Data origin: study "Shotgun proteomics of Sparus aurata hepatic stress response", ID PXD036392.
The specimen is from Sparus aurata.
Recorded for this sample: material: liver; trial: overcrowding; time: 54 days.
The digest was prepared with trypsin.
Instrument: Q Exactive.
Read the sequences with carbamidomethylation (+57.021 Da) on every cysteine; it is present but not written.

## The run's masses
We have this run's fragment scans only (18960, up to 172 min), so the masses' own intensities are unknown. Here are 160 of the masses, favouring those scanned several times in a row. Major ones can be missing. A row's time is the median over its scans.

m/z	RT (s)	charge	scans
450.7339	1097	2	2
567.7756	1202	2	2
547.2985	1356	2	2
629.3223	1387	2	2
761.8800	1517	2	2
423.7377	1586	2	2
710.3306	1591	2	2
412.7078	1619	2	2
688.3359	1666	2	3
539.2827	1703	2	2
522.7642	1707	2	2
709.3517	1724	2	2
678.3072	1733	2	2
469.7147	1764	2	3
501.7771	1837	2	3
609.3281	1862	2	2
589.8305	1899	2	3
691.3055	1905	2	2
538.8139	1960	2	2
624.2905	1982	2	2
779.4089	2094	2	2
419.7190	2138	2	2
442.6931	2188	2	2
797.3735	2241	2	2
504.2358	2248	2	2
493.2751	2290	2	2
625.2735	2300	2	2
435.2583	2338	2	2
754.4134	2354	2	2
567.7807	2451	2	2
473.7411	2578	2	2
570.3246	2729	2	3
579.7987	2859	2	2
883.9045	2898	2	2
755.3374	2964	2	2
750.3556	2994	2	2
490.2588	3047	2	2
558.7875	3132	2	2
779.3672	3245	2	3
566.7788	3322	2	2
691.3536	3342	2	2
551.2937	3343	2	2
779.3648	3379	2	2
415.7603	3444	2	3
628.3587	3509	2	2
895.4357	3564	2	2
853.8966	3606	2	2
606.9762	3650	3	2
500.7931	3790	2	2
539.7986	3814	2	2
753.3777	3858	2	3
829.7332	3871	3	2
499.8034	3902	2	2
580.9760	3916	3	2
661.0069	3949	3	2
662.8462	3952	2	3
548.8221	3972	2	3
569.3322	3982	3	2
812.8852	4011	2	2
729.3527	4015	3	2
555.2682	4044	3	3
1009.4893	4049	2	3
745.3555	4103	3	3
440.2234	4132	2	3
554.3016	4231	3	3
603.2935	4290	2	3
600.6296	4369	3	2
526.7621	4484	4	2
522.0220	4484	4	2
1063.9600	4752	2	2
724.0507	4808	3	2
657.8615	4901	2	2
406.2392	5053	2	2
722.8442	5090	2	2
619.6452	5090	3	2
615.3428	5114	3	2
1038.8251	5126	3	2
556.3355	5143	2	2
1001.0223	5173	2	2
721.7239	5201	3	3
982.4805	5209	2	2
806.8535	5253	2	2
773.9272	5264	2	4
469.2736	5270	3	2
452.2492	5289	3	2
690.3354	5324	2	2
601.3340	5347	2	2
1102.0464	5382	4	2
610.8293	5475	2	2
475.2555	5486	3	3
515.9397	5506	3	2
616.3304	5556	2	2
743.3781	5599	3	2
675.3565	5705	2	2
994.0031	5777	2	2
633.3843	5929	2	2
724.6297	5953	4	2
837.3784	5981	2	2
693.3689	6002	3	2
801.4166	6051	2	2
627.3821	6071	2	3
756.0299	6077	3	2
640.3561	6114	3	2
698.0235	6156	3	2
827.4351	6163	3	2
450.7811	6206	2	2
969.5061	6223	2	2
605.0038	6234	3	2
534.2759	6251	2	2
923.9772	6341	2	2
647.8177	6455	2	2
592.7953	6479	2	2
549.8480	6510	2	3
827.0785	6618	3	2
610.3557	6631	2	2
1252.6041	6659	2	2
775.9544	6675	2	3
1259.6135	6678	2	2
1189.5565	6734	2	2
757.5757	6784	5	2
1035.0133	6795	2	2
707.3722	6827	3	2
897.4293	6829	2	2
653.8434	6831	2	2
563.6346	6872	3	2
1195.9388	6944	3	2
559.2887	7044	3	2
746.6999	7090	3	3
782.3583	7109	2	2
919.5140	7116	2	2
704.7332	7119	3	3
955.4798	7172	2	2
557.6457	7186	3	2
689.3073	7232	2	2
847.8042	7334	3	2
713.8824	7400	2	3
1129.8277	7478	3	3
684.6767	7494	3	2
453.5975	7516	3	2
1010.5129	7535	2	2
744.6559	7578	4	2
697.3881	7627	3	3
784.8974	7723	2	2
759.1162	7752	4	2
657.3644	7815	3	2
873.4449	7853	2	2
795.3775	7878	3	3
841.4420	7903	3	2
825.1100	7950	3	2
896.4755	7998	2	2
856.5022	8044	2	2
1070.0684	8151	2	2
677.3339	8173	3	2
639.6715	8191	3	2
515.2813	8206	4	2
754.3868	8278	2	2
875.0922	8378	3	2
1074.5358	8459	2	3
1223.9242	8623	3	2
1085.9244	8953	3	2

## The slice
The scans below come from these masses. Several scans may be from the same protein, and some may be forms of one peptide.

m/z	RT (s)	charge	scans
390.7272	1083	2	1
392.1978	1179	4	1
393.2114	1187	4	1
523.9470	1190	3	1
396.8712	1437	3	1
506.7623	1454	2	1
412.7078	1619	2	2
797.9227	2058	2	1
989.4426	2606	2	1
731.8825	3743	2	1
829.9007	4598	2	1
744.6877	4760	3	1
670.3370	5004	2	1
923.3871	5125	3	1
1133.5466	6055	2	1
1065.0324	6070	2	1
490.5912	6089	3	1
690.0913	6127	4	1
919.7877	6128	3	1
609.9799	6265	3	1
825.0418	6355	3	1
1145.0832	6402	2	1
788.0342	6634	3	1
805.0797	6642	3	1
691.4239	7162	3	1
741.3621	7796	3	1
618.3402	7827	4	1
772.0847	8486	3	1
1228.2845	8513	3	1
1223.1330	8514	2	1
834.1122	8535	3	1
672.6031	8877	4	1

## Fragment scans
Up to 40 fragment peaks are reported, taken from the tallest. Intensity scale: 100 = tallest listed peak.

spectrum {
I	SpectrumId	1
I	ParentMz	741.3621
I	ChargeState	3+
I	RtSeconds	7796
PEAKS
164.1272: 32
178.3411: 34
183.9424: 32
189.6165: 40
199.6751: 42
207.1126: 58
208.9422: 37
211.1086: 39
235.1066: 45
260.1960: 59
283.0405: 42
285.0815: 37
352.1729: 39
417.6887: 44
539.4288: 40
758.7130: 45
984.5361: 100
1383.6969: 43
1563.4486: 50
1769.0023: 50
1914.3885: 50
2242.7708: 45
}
Peak identities: none made
Top candidate: unassigned

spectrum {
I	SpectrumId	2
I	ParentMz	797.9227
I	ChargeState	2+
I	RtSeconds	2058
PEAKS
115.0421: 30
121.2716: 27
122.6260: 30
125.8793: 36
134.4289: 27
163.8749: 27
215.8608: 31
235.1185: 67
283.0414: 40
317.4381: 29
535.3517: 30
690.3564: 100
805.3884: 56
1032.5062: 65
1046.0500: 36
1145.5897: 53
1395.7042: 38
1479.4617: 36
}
Peak identities:
690.36 → y7
805.39 → y8
1032.51 → y10
1145.59 → y11
Top candidate: SKPHIQVDIGGGQMK (90%)
From: Endoplasmic reticulum chaperone BIP (HSPA5, A0A671V0X6)

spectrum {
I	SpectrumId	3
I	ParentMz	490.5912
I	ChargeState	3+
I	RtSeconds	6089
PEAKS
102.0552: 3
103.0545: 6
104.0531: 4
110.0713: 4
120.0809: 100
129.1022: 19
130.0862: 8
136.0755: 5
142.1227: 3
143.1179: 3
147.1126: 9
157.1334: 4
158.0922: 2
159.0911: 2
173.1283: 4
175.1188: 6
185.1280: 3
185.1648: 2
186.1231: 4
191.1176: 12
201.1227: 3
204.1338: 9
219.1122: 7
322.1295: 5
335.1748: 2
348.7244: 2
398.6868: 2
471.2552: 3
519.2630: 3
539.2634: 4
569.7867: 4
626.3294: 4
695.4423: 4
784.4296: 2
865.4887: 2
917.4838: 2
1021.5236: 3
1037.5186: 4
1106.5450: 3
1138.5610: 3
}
Peak identities:
147.11 → y1
204.13 → y2
335.17 → y3
539.26 → y5
1037.52 → y9
519.26 → y9^2
1138.56 → y10
569.79 → y10^2
626.33 → y11^2
219.11 → b2
129.10 → y1-H2O
130.09 → y1-NH3
186.12 → y2-H2O
191.12 → a2
157.13 → internal AL-CO
185.13 → internal AL
104.05 → immonium M
120.08 → immonium F
Top candidate: FALTNLRDFGMGK (99%)
From: Uncharacterized protein (LOC115574503, A0A671X3S2)

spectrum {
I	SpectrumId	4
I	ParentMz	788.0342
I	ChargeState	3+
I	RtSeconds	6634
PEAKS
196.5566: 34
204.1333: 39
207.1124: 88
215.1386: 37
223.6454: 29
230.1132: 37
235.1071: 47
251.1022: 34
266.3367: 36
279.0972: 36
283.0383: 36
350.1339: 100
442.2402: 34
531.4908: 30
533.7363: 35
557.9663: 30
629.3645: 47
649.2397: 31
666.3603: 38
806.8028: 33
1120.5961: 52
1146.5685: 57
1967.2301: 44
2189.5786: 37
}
Peak identities:
204.13 → y2
666.36 → y6
1146.57 → y11
235.11 → b2
350.13 → b3
207.11 → a2
Top candidate: AYDYFTQAANAGNTHAMAFLGK (60%); or another sequence or form (40%)
From: Protein sel-1 homolog 1 (SEL1L, A0A671YDA7), if the peptide is right

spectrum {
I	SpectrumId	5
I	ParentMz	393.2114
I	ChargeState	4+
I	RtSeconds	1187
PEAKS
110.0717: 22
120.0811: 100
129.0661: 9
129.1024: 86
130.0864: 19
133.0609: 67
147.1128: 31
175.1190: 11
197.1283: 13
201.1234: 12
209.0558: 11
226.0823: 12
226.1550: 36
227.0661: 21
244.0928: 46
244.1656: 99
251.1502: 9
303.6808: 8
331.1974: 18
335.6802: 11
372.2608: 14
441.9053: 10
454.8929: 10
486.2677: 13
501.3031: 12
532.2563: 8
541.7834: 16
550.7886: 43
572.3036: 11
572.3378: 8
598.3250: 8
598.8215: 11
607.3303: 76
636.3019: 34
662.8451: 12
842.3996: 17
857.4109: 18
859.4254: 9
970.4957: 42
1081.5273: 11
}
Peak identities:
147.11 → y1
244.17 → y2
372.26 → y3
501.30 → y4
572.34 → y5
486.27 → y8^2
550.79 → y9^2
607.33 → y10^2
129.10 → y1-H2O
130.09 → y1-NH3
226.16 → y2-H2O
541.78 → y9-H2O^2
598.33 → y10-H2O^2
598.82 → y10-NH3^2
662.85 → y11-NH3^2
201.12 → a2
Top candidate: IDQLERENAEKPK (99%)
From: C1q domain-containing protein (A0A671X089)

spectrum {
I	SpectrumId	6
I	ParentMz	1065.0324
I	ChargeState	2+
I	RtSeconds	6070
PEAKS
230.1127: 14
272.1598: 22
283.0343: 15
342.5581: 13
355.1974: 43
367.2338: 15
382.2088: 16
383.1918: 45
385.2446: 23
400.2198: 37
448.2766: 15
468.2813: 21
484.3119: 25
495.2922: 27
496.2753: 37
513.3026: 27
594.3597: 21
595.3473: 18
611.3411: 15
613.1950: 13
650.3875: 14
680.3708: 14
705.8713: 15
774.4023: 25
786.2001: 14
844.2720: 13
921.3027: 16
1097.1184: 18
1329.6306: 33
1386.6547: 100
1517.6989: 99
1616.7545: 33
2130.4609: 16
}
Peak identities:
448.28 → y4
611.34 → y5
774.40 → y6
1329.63 → y11
1386.65 → y12
1517.70 → y13
1616.75 → y14
230.11 → b2
400.22 → b4
513.30 → b5
382.21 → b4-H2O
383.19 → b4-NH3
495.29 → b5-H2O
496.28 → b5-NH3
594.36 → b6-H2O
595.35 → b6-NH3
272.16 → internal TGL
385.24 → internal TGLL
Top candidate: QTGLLVMGPENSQYYTTVK (99%)
From: Peroxisomal sarcosine oxidase (PIPOX, A0A671X410)

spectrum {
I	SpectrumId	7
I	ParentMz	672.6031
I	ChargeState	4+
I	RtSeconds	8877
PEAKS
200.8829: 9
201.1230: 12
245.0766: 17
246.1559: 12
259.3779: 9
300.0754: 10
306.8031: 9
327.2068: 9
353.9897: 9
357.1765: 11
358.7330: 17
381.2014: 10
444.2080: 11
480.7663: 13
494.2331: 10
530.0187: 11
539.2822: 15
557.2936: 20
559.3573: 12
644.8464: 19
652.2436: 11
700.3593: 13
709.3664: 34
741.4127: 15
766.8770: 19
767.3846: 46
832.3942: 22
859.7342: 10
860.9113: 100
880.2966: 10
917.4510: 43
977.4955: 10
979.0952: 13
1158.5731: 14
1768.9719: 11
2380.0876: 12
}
Peak identities:
246.16 → y2
559.36 → y5
644.85 → y11^2
709.37 → y12^2
766.88 → y13^2
832.39 → y14^2
860.91 → y15^2
917.45 → y16^2
201.12 → b2
444.21 → b4
557.29 → b5
741.41 → b7
1158.57 → y10-NH3
700.36 → y12-H2O^2
539.28 → b5-H2O
245.08 → internal DE
357.18 → internal LQD
Top candidate: SLQDIIAILGMDELSEEDRLTVAR (99%)
From: ATP synthase subunit beta (ATP5F1B, A0A671YXY2)

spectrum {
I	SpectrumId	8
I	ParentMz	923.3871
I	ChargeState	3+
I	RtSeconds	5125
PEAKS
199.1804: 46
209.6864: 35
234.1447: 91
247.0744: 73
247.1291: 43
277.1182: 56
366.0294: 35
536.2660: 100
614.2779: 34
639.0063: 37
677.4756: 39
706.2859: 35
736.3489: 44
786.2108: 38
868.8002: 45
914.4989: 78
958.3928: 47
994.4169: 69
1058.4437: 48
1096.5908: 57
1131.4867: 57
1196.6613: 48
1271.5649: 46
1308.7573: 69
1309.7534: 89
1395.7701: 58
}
Peak identities:
247.13 → y2
994.42 → b9
1131.49 → b10
958.39 → b17^2
Top candidate: TANNNNDHLHPEENAEDAQFEMDI (60%); or another sequence or form (40%)
From: Eukaryotic translation initiation factor 4E binding protein 1 (LOC115592884, A0A671XAN8), if the peptide is right

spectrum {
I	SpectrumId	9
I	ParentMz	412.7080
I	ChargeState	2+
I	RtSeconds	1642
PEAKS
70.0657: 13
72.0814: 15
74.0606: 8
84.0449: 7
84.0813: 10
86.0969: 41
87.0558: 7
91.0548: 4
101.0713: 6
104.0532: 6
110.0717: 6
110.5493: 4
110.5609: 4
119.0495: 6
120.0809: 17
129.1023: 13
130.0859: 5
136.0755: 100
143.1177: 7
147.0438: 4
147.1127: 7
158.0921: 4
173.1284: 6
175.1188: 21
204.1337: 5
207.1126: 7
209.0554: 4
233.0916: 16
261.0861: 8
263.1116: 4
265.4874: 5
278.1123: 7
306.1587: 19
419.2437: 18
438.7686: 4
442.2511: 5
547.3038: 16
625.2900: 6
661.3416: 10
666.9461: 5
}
Peak identities: none made
Top candidate: not identified

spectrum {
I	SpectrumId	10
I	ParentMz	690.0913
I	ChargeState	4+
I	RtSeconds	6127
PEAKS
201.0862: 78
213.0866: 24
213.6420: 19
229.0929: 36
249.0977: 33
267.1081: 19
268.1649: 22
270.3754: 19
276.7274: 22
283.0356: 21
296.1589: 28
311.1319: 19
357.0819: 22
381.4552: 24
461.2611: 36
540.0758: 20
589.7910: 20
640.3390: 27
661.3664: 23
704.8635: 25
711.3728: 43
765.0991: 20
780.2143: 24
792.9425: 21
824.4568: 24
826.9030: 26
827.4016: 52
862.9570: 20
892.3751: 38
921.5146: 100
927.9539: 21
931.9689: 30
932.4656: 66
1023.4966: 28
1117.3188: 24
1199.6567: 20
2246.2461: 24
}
Peak identities:
640.34 → y5
711.37 → y6
824.46 → y7
921.51 → y8
461.26 → y8^2
1023.50 → y17^2
201.09 → b2
296.16 → b3-H2O
661.37 → internal PIAHEL
Top candidate: EALVNNAEEFGDRDYLPIAHELNK (90%)
From: Uncharacterized protein (LOC115574503, A0A671X3S2)

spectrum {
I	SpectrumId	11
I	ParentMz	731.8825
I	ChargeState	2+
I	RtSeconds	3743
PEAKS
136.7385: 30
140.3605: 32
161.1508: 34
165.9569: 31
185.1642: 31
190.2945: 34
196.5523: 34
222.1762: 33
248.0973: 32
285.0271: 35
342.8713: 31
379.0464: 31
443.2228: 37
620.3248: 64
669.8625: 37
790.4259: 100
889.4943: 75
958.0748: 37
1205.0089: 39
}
Peak identities: none made
Top candidate: unidentified

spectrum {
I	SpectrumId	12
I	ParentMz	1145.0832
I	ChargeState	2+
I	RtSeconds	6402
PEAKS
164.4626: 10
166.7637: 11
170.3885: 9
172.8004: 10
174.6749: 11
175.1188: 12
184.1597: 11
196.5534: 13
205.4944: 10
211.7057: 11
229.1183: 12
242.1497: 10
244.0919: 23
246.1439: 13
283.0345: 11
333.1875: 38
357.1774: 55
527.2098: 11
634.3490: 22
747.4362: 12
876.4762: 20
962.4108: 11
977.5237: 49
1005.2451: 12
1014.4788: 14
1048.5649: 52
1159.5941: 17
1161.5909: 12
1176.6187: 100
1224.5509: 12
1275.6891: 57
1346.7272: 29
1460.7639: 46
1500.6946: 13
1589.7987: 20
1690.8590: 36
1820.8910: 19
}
Peak identities:
175.12 → y1
333.19 → y3
634.35 → y6
747.44 → y7
876.48 → y8
977.52 → y9
1048.56 → y10
1176.62 → y11
1275.69 → y12
1346.73 → y13
1460.76 → y14
1589.80 → y15
1690.86 → y16
229.12 → b2
357.18 → b3
1014.48 → b9
1159.59 → y11-NH3
242.15 → internal QL
244.09 → internal DQ
Top candidate: IDQLETENAVQATELTSLGTR (99%)
From: C1q domain-containing protein (A0A671X089)

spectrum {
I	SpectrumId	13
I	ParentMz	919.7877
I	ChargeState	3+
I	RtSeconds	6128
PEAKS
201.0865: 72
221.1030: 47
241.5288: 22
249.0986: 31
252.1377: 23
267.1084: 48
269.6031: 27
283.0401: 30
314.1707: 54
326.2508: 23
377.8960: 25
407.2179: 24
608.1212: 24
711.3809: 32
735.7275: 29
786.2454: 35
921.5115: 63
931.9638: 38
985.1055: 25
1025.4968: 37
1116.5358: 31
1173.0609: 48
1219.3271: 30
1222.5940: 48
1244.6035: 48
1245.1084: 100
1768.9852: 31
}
The same neutral mass as scan 10, at another charge and at about the same time. Shared peaks include that scan's b2, y6 and y8.
Peak identities:
711.38 → y6
921.51 → y8
1173.06 → y20^2
1222.59 → y21^2
201.09 → b2
314.17 → b3
Top candidate: EALVNNAEEFGDRDYLPIAHELNK (60%); or another sequence or form (40%)
From: Uncharacterized protein (LOC115574503, A0A671X3S2), if the peptide is right

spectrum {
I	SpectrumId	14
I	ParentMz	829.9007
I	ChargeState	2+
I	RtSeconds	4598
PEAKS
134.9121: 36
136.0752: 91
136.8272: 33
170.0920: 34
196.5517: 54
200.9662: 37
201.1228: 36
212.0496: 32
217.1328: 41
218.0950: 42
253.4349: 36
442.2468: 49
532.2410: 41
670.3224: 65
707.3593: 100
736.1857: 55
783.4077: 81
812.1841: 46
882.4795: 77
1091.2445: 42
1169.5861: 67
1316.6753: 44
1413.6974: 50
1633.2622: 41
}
Peak identities:
670.32 → y5
783.41 → y6
882.48 → y7
1169.59 → y10
1316.68 → y11
1413.70 → y12
707.36 → y12^2
218.10 → a2
532.24 → internal PFTDA
Top candidate: NMPFTDAVIHETQR (90%)
From: Uncharacterized protein (LOC115574503, A0A671X3S2)

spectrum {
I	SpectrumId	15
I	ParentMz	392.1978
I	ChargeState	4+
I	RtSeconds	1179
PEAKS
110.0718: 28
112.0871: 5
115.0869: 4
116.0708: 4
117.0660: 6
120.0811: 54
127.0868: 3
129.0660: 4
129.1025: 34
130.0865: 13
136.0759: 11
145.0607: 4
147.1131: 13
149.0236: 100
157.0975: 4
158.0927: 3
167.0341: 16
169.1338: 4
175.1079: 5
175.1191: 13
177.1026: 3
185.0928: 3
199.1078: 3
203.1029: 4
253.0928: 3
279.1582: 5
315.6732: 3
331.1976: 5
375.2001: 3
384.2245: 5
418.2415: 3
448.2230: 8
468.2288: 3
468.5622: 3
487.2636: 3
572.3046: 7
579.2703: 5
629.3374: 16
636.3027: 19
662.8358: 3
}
Peak identities:
175.12 → y1
418.24 → y4
629.34 → y6
662.84 → y12^2
145.06 → b2
158.09 → y1-NH3
117.07 → a2
110.07 → immonium H
112.09 → immonium R-NH3
Top candidate: SGPSDHDLKPNAATR (80%); or another sequence or form (20%)
From: Phosphatidylinositol 3-kinase catalytic subunit type 3 (PIK3C3, A0A671UF06), if the peptide is right

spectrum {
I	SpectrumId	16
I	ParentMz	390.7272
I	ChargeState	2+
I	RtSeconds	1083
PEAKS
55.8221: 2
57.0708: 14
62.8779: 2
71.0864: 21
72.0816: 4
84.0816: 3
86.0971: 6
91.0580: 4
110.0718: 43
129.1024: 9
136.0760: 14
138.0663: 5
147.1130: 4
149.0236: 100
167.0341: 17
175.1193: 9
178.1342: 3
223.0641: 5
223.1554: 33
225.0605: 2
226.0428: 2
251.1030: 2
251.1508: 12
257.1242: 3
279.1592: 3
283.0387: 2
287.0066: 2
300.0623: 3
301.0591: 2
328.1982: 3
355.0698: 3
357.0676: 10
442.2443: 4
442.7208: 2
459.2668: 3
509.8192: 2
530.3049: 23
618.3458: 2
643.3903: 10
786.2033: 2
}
Peak identities:
175.12 → y1
459.27 → y4
530.30 → y5
643.39 → y6
251.15 → b2
328.20 → y3-NH3
442.24 → y4-NH3
223.16 → a2
257.12 → internal ANA
72.08 → immonium V
86.10 → immonium L/I
110.07 → immonium H
Top candidate: HIANAVR (75%); or another sequence or form (25%)

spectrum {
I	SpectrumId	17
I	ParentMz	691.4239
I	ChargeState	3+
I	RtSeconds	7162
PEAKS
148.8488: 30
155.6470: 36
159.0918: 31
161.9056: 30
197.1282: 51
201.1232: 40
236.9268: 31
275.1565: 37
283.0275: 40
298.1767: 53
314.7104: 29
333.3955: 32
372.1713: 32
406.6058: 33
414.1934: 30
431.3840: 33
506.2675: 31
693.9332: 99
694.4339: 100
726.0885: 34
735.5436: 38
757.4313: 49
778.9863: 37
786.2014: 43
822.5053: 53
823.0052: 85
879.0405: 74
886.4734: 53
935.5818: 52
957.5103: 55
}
Peak identities:
693.93 → y13^2
778.99 → y15^2
822.51 → y16^2
879.04 → y17^2
935.58 → y18^2
298.18 → b3-H2O
694.43 → y13^2 isotope
823.01 → y16^2 isotope
Top candidate: TTLLSAVPVLPRPPVASVVR (90%)
From: Splicing factor 3A subunit 1 (SF3A1, A0A671UT06)

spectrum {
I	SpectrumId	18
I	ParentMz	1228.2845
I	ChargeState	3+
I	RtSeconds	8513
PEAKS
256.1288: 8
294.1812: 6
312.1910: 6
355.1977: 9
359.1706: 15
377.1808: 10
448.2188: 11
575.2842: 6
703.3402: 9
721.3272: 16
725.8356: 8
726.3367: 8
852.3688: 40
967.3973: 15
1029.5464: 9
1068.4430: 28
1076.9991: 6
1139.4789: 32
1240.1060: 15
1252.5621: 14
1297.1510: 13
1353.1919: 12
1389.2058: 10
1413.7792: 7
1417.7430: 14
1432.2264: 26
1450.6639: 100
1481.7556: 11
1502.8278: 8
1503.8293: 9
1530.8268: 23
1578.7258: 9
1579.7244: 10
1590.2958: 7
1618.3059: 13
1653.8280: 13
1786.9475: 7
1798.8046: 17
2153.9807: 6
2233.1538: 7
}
Peak identities:
852.37 → y7
967.40 → y8
1068.44 → y9
1139.48 → y10
1252.56 → y11
1450.66 → y13
725.84 → y13^2
1578.73 → y14
1798.80 → y16
1077.00 → y20^2
1240.11 → y23^2
1353.19 → y25^2
1432.23 → y27^2
1618.31 → y31^2
1653.83 → y32^2
377.18 → b3
448.22 → b4
1417.74 → b14
1530.83 → b15
2233.15 → b22
1481.76 → b29^2
359.17 → b3-H2O
1502.83 → a15
256.13 → internal PSA
294.18 → internal PTL-H2O
312.19 → internal PTL
355.20 → internal PSAV
575.28 → internal PSAVGY
726.34 → y13^2 isotope
1503.83 → a15 isotope
1579.72 → y14 isotope
Top candidate: FTQAGSEVSALLGRIPSAVGYQPTLATDMGTMQER (99%)
From: ATP synthase subunit beta (ATP5F1B, A0A671YXY2)

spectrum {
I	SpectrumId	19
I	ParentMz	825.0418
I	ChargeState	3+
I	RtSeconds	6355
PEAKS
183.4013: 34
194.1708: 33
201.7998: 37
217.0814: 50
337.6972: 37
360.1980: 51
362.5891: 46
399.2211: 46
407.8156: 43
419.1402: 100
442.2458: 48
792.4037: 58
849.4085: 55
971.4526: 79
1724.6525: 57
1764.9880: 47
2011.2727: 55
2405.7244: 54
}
Peak identities:
849.41 → y15^2
971.45 → y17^2
217.08 → b2
419.14 → b4
Top candidate: TDSDIEDDGLAANFREFTQSNK (60%); or another sequence or form (40%)
From: acetyl-CoA carboxylase (ACACA, A0A671USZ3), if the peptide is right

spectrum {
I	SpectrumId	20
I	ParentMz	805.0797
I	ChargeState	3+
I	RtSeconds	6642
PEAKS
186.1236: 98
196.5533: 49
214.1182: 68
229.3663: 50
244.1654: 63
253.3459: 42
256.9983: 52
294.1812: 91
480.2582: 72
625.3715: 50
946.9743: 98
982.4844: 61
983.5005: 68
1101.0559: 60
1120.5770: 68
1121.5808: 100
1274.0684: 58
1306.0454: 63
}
Peak identities:
294.18 → y2
480.26 → y3
946.97 → y16^2
982.48 → y17^2
214.12 → b2
186.12 → a2
Top candidate: NVVHASDSVEGAQREIQLWFK (90%)
From: Nucleoside diphosphate kinase (NME4, A0A671W9T0)

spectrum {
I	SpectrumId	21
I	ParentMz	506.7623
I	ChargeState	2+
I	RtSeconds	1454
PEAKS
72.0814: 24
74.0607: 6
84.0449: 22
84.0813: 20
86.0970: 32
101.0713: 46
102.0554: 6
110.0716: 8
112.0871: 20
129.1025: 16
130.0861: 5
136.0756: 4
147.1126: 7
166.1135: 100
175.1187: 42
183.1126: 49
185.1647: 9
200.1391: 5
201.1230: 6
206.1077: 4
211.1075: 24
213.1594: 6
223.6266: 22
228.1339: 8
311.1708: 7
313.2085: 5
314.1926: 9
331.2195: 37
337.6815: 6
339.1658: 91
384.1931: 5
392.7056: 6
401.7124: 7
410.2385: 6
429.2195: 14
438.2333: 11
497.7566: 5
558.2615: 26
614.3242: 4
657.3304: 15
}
Peak identities:
175.12 → y1
331.22 → y2
337.68 → y5^2
401.71 → y6^2
211.11 → b2
339.17 → b3
438.23 → b4
313.21 → y2-H2O
314.19 → y2-NH3
429.22 → y3-NH3
558.26 → y4-NH3
657.33 → y5-NH3
392.71 → y6-H2O^2
84.04 → a1
183.11 → a2
311.17 → a3
410.24 → a4
497.76 → p-H2O^2
200.14 → internal VQ-CO
228.13 → internal VQ
72.08 → immonium V
101.07 → immonium Q
102.06 → immonium E
112.09 → immonium R-NH3
Top candidate: (-17.03)-QVQVEDRR (99%)
From: Uncharacterized protein (LOC115574503, A0A671X3S2)

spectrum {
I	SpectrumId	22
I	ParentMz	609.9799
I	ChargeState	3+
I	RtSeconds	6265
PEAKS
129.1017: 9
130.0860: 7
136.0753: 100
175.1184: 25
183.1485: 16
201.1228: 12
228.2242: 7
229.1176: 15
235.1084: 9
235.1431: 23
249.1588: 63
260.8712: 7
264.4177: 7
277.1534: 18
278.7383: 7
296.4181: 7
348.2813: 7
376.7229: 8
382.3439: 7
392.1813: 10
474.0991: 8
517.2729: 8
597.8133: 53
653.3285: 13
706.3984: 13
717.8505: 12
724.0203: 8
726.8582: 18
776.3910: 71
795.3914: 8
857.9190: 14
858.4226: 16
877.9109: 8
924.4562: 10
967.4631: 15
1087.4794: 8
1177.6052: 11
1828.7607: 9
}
Peak identities:
175.12 → y1
706.40 → y5
597.81 → y9^2
726.86 → y11^2
776.39 → y12^2
857.92 → y13^2
277.15 → b2
967.46 → y7-NH3
1177.61 → y9-NH3
653.33 → y10-H2O^2
717.85 → y11-H2O^2
249.16 → a2
201.12 → internal VE-CO
229.12 → internal VE
392.18 → internal YVE
136.08 → immonium Y
858.42 → y13^2 isotope
Top candidate: IYVEEPIYDEFVRR (90%)
From: Aldehyde dehydrogenase 1 family, member A2 (ALDH1A2, A0A671YRC6)

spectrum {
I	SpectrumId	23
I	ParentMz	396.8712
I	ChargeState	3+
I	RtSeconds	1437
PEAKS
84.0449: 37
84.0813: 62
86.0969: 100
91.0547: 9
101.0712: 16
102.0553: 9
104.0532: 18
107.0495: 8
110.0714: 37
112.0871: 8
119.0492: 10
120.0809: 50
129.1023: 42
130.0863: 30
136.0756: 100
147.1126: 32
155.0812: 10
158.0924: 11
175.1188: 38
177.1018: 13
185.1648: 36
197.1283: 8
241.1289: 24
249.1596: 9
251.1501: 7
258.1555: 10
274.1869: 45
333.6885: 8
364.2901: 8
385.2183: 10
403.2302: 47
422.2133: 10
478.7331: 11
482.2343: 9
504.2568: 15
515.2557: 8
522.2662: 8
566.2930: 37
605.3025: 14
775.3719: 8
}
Peak identities:
175.12 → y1
274.19 → y2
403.23 → y3
566.29 → y4
258.16 → b2
522.27 → b4
158.09 → y1-NH3
385.22 → y3-H2O
241.13 → b2-NH3
504.26 → b4-H2O
605.30 → b5-H2O
84.04 → immonium E-H2O
102.06 → immonium E
112.09 → immonium R-NH3
136.08 → immonium Y
Top candidate: TRYTTYEVR (99%)
From: Sorting nexin 3 (SNX3, A0A671V4H4)

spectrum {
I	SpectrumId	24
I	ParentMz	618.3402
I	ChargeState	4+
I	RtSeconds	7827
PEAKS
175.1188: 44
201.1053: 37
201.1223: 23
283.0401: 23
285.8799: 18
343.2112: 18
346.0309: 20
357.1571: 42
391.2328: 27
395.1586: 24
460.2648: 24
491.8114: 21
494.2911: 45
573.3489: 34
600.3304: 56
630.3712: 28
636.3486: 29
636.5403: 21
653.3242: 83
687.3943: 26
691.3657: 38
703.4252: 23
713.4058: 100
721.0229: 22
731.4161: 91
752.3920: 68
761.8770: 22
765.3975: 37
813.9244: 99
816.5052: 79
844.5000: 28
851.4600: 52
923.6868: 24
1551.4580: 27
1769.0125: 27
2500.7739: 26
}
Peak identities:
175.12 → y1
494.29 → y8^2
600.33 → y10^2
765.40 → y13^2
813.92 → y14^2
460.26 → b4
573.35 → b5
630.37 → b6
731.42 → b7
844.50 → b8
636.35 → b12^2
691.37 → y12-NH3^2
713.41 → b7-H2O
703.43 → a7
816.51 → a8
357.16 → internal PMQ
Top candidate: RFVGLGTLPMQAPDLAVLEMRR (90%)
From: 2-amino-3-carboxymuconate-6-semialdehyde decarboxylase (ACMSD, A0A671VSR5)

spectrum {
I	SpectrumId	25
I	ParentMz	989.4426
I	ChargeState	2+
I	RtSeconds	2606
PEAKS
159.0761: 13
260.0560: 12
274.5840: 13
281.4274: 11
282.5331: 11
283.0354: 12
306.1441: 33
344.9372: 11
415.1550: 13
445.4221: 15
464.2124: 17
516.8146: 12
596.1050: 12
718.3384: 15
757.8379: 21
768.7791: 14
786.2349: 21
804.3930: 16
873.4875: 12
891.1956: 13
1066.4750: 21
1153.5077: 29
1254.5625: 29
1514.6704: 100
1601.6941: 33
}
Peak identities:
1066.48 → y11
1153.51 → y12
1254.56 → y13
1514.67 → y15
757.84 → y15^2
1601.69 → y16
159.08 → b2
306.14 → b3
464.21 → b5
Top candidate: SAFASPYTSSSSSNSSSPAR (90%)
From: PDZ and LIM domain 5b (PDLIM5, A0A671XU18)

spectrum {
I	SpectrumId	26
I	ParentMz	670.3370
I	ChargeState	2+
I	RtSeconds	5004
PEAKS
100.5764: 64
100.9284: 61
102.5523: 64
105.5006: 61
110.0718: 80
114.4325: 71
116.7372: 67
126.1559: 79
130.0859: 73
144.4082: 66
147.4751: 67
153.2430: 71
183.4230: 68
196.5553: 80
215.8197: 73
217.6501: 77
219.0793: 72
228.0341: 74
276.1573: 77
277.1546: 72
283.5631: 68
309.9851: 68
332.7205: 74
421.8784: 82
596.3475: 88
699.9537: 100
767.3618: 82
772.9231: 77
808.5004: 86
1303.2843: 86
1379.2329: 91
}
Peak identities:
767.36 → y6
219.08 → b2
Top candidate: MSLQLYQVDSR (60%); or another sequence or form (40%)
From: 5'-AMP-activated protein kinase catalytic subunit alpha-1 (PRKAA1, A0A671W2A7), if the peptide is right

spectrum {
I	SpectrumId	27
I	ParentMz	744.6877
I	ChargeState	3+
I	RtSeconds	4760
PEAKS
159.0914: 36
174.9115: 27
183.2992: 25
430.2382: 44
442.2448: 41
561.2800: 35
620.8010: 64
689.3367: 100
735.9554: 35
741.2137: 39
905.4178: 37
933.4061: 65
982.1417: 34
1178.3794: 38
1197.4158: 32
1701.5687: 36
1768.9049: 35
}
Peak identities:
430.24 → y4
561.28 → y5
689.34 → y7
933.41 → y9
620.80 → y12^2
159.09 → immonium W
Top candidate: SPWSNKYEPPIEDGAMPSAR (90%)
From: F-actin-capping protein subunit beta (CAPZB, A0A671TJJ0)

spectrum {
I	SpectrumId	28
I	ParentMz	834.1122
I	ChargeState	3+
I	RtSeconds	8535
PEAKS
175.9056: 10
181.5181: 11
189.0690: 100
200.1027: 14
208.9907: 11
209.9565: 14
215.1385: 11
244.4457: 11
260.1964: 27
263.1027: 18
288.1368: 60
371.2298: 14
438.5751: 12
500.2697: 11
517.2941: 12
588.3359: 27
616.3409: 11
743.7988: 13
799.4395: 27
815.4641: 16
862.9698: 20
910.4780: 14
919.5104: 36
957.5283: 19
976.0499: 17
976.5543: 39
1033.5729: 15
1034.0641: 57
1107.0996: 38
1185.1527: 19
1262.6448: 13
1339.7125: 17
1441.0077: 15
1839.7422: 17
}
Peak identities:
260.20 → y2
517.29 → y4
588.34 → y5
815.46 → y7
957.53 → y9
1339.71 → y13
862.97 → y16^2
919.51 → y17^2
976.05 → y18^2
1033.57 → y19^2
1107.10 → y20^2
1185.15 → y22^2
189.07 → b2
288.14 → b3
371.23 → y3-H2O
500.27 → y4-NH3
200.10 → internal AQ
263.10 → internal FD
976.55 → y18^2 isotope
Top candidate: MGVFDLLQTRPGLDAAQVAQELK (99%)
From: Acetylserotonin O-methyltransferase-like (ASMTL, A0A671Y0B6)

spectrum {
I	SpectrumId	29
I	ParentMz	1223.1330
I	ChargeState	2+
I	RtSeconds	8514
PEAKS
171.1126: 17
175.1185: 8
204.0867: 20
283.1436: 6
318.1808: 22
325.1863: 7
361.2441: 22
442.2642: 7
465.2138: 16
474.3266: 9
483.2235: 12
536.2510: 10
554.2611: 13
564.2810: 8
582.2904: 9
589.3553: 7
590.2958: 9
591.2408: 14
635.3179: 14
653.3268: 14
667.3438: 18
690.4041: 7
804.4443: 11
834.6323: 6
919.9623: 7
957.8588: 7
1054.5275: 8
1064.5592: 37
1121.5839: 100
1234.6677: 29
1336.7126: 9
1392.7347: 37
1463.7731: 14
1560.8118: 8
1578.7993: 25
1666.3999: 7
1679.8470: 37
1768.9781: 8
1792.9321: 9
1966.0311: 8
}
Peak identities:
361.24 → y3
474.33 → y4
589.36 → y5
690.40 → y6
804.44 → y7
1064.56 → y9
1121.58 → y10
1234.67 → y11
1392.73 → y13
1463.77 → y14
1578.80 → y15
1679.85 → y16
1792.93 → y17
171.11 → b2
318.18 → b3
582.29 → b5
653.33 → b6
564.28 → b5-H2O
635.32 → b6-H2O
483.22 → internal AFYT
591.24 → internal PYNTD
Top candidate: VAFYTALTDAGTLGPYNTDITLK (99%)
From: a variant or close relative of C1q domain-containing protein (A0A671X089)

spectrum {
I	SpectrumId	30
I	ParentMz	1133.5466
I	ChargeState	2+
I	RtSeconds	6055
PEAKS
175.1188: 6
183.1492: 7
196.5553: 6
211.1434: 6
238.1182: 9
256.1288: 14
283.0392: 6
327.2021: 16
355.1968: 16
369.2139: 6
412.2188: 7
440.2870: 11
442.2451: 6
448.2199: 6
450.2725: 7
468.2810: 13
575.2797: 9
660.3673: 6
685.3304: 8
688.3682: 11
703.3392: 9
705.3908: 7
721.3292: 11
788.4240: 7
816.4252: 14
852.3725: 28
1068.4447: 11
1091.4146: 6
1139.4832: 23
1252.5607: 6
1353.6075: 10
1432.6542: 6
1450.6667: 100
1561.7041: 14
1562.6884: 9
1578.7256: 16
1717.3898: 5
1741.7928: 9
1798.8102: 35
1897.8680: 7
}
Relative to scan 18, this peptide measures about 1416.75 Da lighter. The peaks in common include scan 18's y7, y9, y10, y11, y13, y14 and y16.
Peak identities:
175.12 → y1
721.33 → y6
852.37 → y7
1068.44 → y9
1139.48 → y10
1252.56 → y11
1353.61 → y12
1450.67 → y13
1578.73 → y14
1741.79 → y15
1798.81 → y16
1897.87 → y17
211.14 → b2
369.21 → b4
468.28 → b5
688.37 → b7
816.43 → b8
1432.65 → y13-H2O
1561.70 → y14-NH3
450.27 → b5-H2O
183.15 → a2
440.29 → a5
660.37 → a7
238.12 → internal PSA-H2O
256.13 → internal PSA
355.20 → internal PSAV
412.22 → internal PSAVG
448.22 → internal VGYQ
575.28 → internal PSAVGY
Top candidate: IPSAVGYQPTLATDMGTMQER (99%)
From: ATP synthase subunit beta (ATP5F1B, A0A671YXY2)

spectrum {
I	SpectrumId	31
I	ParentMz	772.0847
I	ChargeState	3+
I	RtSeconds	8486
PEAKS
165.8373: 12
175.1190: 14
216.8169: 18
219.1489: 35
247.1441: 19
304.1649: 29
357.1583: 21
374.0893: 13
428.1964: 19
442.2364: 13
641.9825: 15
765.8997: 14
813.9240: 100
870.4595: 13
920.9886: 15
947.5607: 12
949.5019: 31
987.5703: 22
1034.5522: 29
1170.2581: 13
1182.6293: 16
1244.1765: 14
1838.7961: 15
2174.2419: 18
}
Compared with scan 24, this peptide measures about 156.10 Da lighter. Shared peaks include scan 24's y1 and y14^2. Shifted by that mass: that scan's b4 to 304.16 (b3 here).
Peak identities:
175.12 → y1
987.57 → y8
813.92 → y14^2
870.46 → y15^2
920.99 → y16^2
949.50 → y17^2
1034.55 → y19^2
247.14 → b2
304.16 → b3
1182.63 → y10-NH3
219.15 → a2
357.16 → internal PMQ
428.20 → internal PMQA
Top candidate: FVGLGTLPMQAPDLAVLEMRR (90%)
From: 2-amino-3-carboxymuconate-6-semialdehyde decarboxylase (ACMSD, A0A671VSR5)

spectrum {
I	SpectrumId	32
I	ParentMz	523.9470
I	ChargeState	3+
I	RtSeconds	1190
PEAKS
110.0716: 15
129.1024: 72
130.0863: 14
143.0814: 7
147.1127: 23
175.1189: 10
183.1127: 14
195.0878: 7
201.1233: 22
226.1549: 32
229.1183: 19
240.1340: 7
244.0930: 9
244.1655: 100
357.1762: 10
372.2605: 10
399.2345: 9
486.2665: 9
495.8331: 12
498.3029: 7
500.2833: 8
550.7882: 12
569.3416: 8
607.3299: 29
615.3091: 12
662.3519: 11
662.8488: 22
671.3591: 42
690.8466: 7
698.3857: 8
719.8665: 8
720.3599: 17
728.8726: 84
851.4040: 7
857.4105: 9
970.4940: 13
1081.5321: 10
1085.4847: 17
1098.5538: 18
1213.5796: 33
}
The same neutral mass as scan 5, at another charge and at about the same time. Recurring here: that scan's y1, y2, y3, y8^2, y9^2 and y10^2.
Peak identities:
147.11 → y1
244.17 → y2
372.26 → y3
486.27 → y8^2
550.79 → y9^2
607.33 → y10^2
671.36 → y11^2
728.87 → y12^2
229.12 → b2
357.18 → b3
129.10 → y1-H2O
130.09 → y1-NH3
226.15 → y2-H2O
662.35 → y11-H2O^2
662.85 → y11-NH3^2
719.87 → y12-H2O^2
720.36 → y12-NH3^2
201.12 → a2
244.09 → internal DQ
399.23 → internal LER
Top candidate: IDQLERENAEKPK (99%)
From: C1q domain-containing protein (A0A671X089)

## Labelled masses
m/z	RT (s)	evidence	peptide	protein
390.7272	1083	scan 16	HIANAVR (uncertain)	-
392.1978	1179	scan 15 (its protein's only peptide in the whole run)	SGPSDHDLKPNAATR (uncertain)	PIK3C3, if the peptide is right (rests on one peptide)
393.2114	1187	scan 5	IDQLERENAEKPK	C1q domain-containing protein (A0A671X089)
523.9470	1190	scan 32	IDQLERENAEKPK	C1q domain-containing protein (A0A671X089)
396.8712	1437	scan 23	TRYTTYEVR	SNX3
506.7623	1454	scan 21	(-17.03)-QVQVEDRR	Uncharacterized protein (A0A671X3S2)
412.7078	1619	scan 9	unknown	-
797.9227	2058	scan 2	SKPHIQVDIGGGQMK	HSPA5
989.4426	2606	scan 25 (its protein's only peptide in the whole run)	SAFASPYTSSSSSNSSSPAR	PDLIM5 (rests on one peptide)
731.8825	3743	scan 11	unknown	-
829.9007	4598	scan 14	NMPFTDAVIHETQR	Uncharacterized protein (A0A671X3S2)
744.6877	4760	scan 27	SPWSNKYEPPIEDGAMPSAR	CAPZB
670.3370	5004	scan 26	MSLQLYQVDSR (uncertain)	PRKAA1, if the peptide is right
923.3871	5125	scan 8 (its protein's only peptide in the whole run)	TANNNNDHLHPEENAEDAQFEMDI (uncertain)	Eukaryotic translation initiation factor 4E binding protein 1 (A0A671XAN8), if the peptide is right (rests on one peptide)
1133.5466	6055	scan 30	IPSAVGYQPTLATDMGTMQER	ATP5F1B
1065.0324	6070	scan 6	QTGLLVMGPENSQYYTTVK	PIPOX
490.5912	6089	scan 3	FALTNLRDFGMGK	Uncharacterized protein (A0A671X3S2)
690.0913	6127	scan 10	EALVNNAEEFGDRDYLPIAHELNK	Uncharacterized protein (A0A671X3S2)
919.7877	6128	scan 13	EALVNNAEEFGDRDYLPIAHELNK (uncertain)	Uncharacterized protein (A0A671X3S2), if the peptide is right
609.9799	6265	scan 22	IYVEEPIYDEFVRR	ALDH1A2
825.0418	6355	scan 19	TDSDIEDDGLAANFREFTQSNK (uncertain)	ACACA, if the peptide is right
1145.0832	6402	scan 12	IDQLETENAVQATELTSLGTR	C1q domain-containing protein (A0A671X089)
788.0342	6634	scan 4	AYDYFTQAANAGNTHAMAFLGK (uncertain)	SEL1L, if the peptide is right
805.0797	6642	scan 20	NVVHASDSVEGAQREIQLWFK	NME4
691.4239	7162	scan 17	TTLLSAVPVLPRPPVASVVR	SF3A1
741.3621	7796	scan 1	unknown	-
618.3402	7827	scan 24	RFVGLGTLPMQAPDLAVLEMRR	ACMSD
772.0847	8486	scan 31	FVGLGTLPMQAPDLAVLEMRR	ACMSD
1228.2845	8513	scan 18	FTQAGSEVSALLGRIPSAVGYQPTLATDMGTMQER	ATP5F1B
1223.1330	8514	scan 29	VAFYTALTDAGTLGPYNTDITLK	a variant or close relative of C1q domain-containing protein (A0A671X089)
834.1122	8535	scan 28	MGVFDLLQTRPGLDAAQVAQELK	ASMTL
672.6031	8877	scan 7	SLQDIIAILGMDELSEEDRLTVAR	ATP5F1B

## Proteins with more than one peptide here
- Scans 3, 10, 14 and 21: 4 peptides of Uncharacterized protein (LOC115574503, A0A671X3S2). These scans cover residues 100-123, 141-153 and 351-372 of its 507 residues. Scan 13 may belong here too.
- Scans 5, 12, 29 and 32: 3 peptides of C1q domain-containing protein (A0A671X089) or of its close relatives.
- Scans 7, 18 and 30: 3 peptides of ATP synthase subunit beta (ATP5F1B, A0A671YXY2). These scans cover residues 324-358 and 446-469 of its 541 residues.
- Scans 24 and 31: 2 peptides of 2-amino-3-carboxymuconate-6-semialdehyde decarboxylase (ACMSD, A0A671VSR5). These scans cover residues 110-131 of its 336 residues.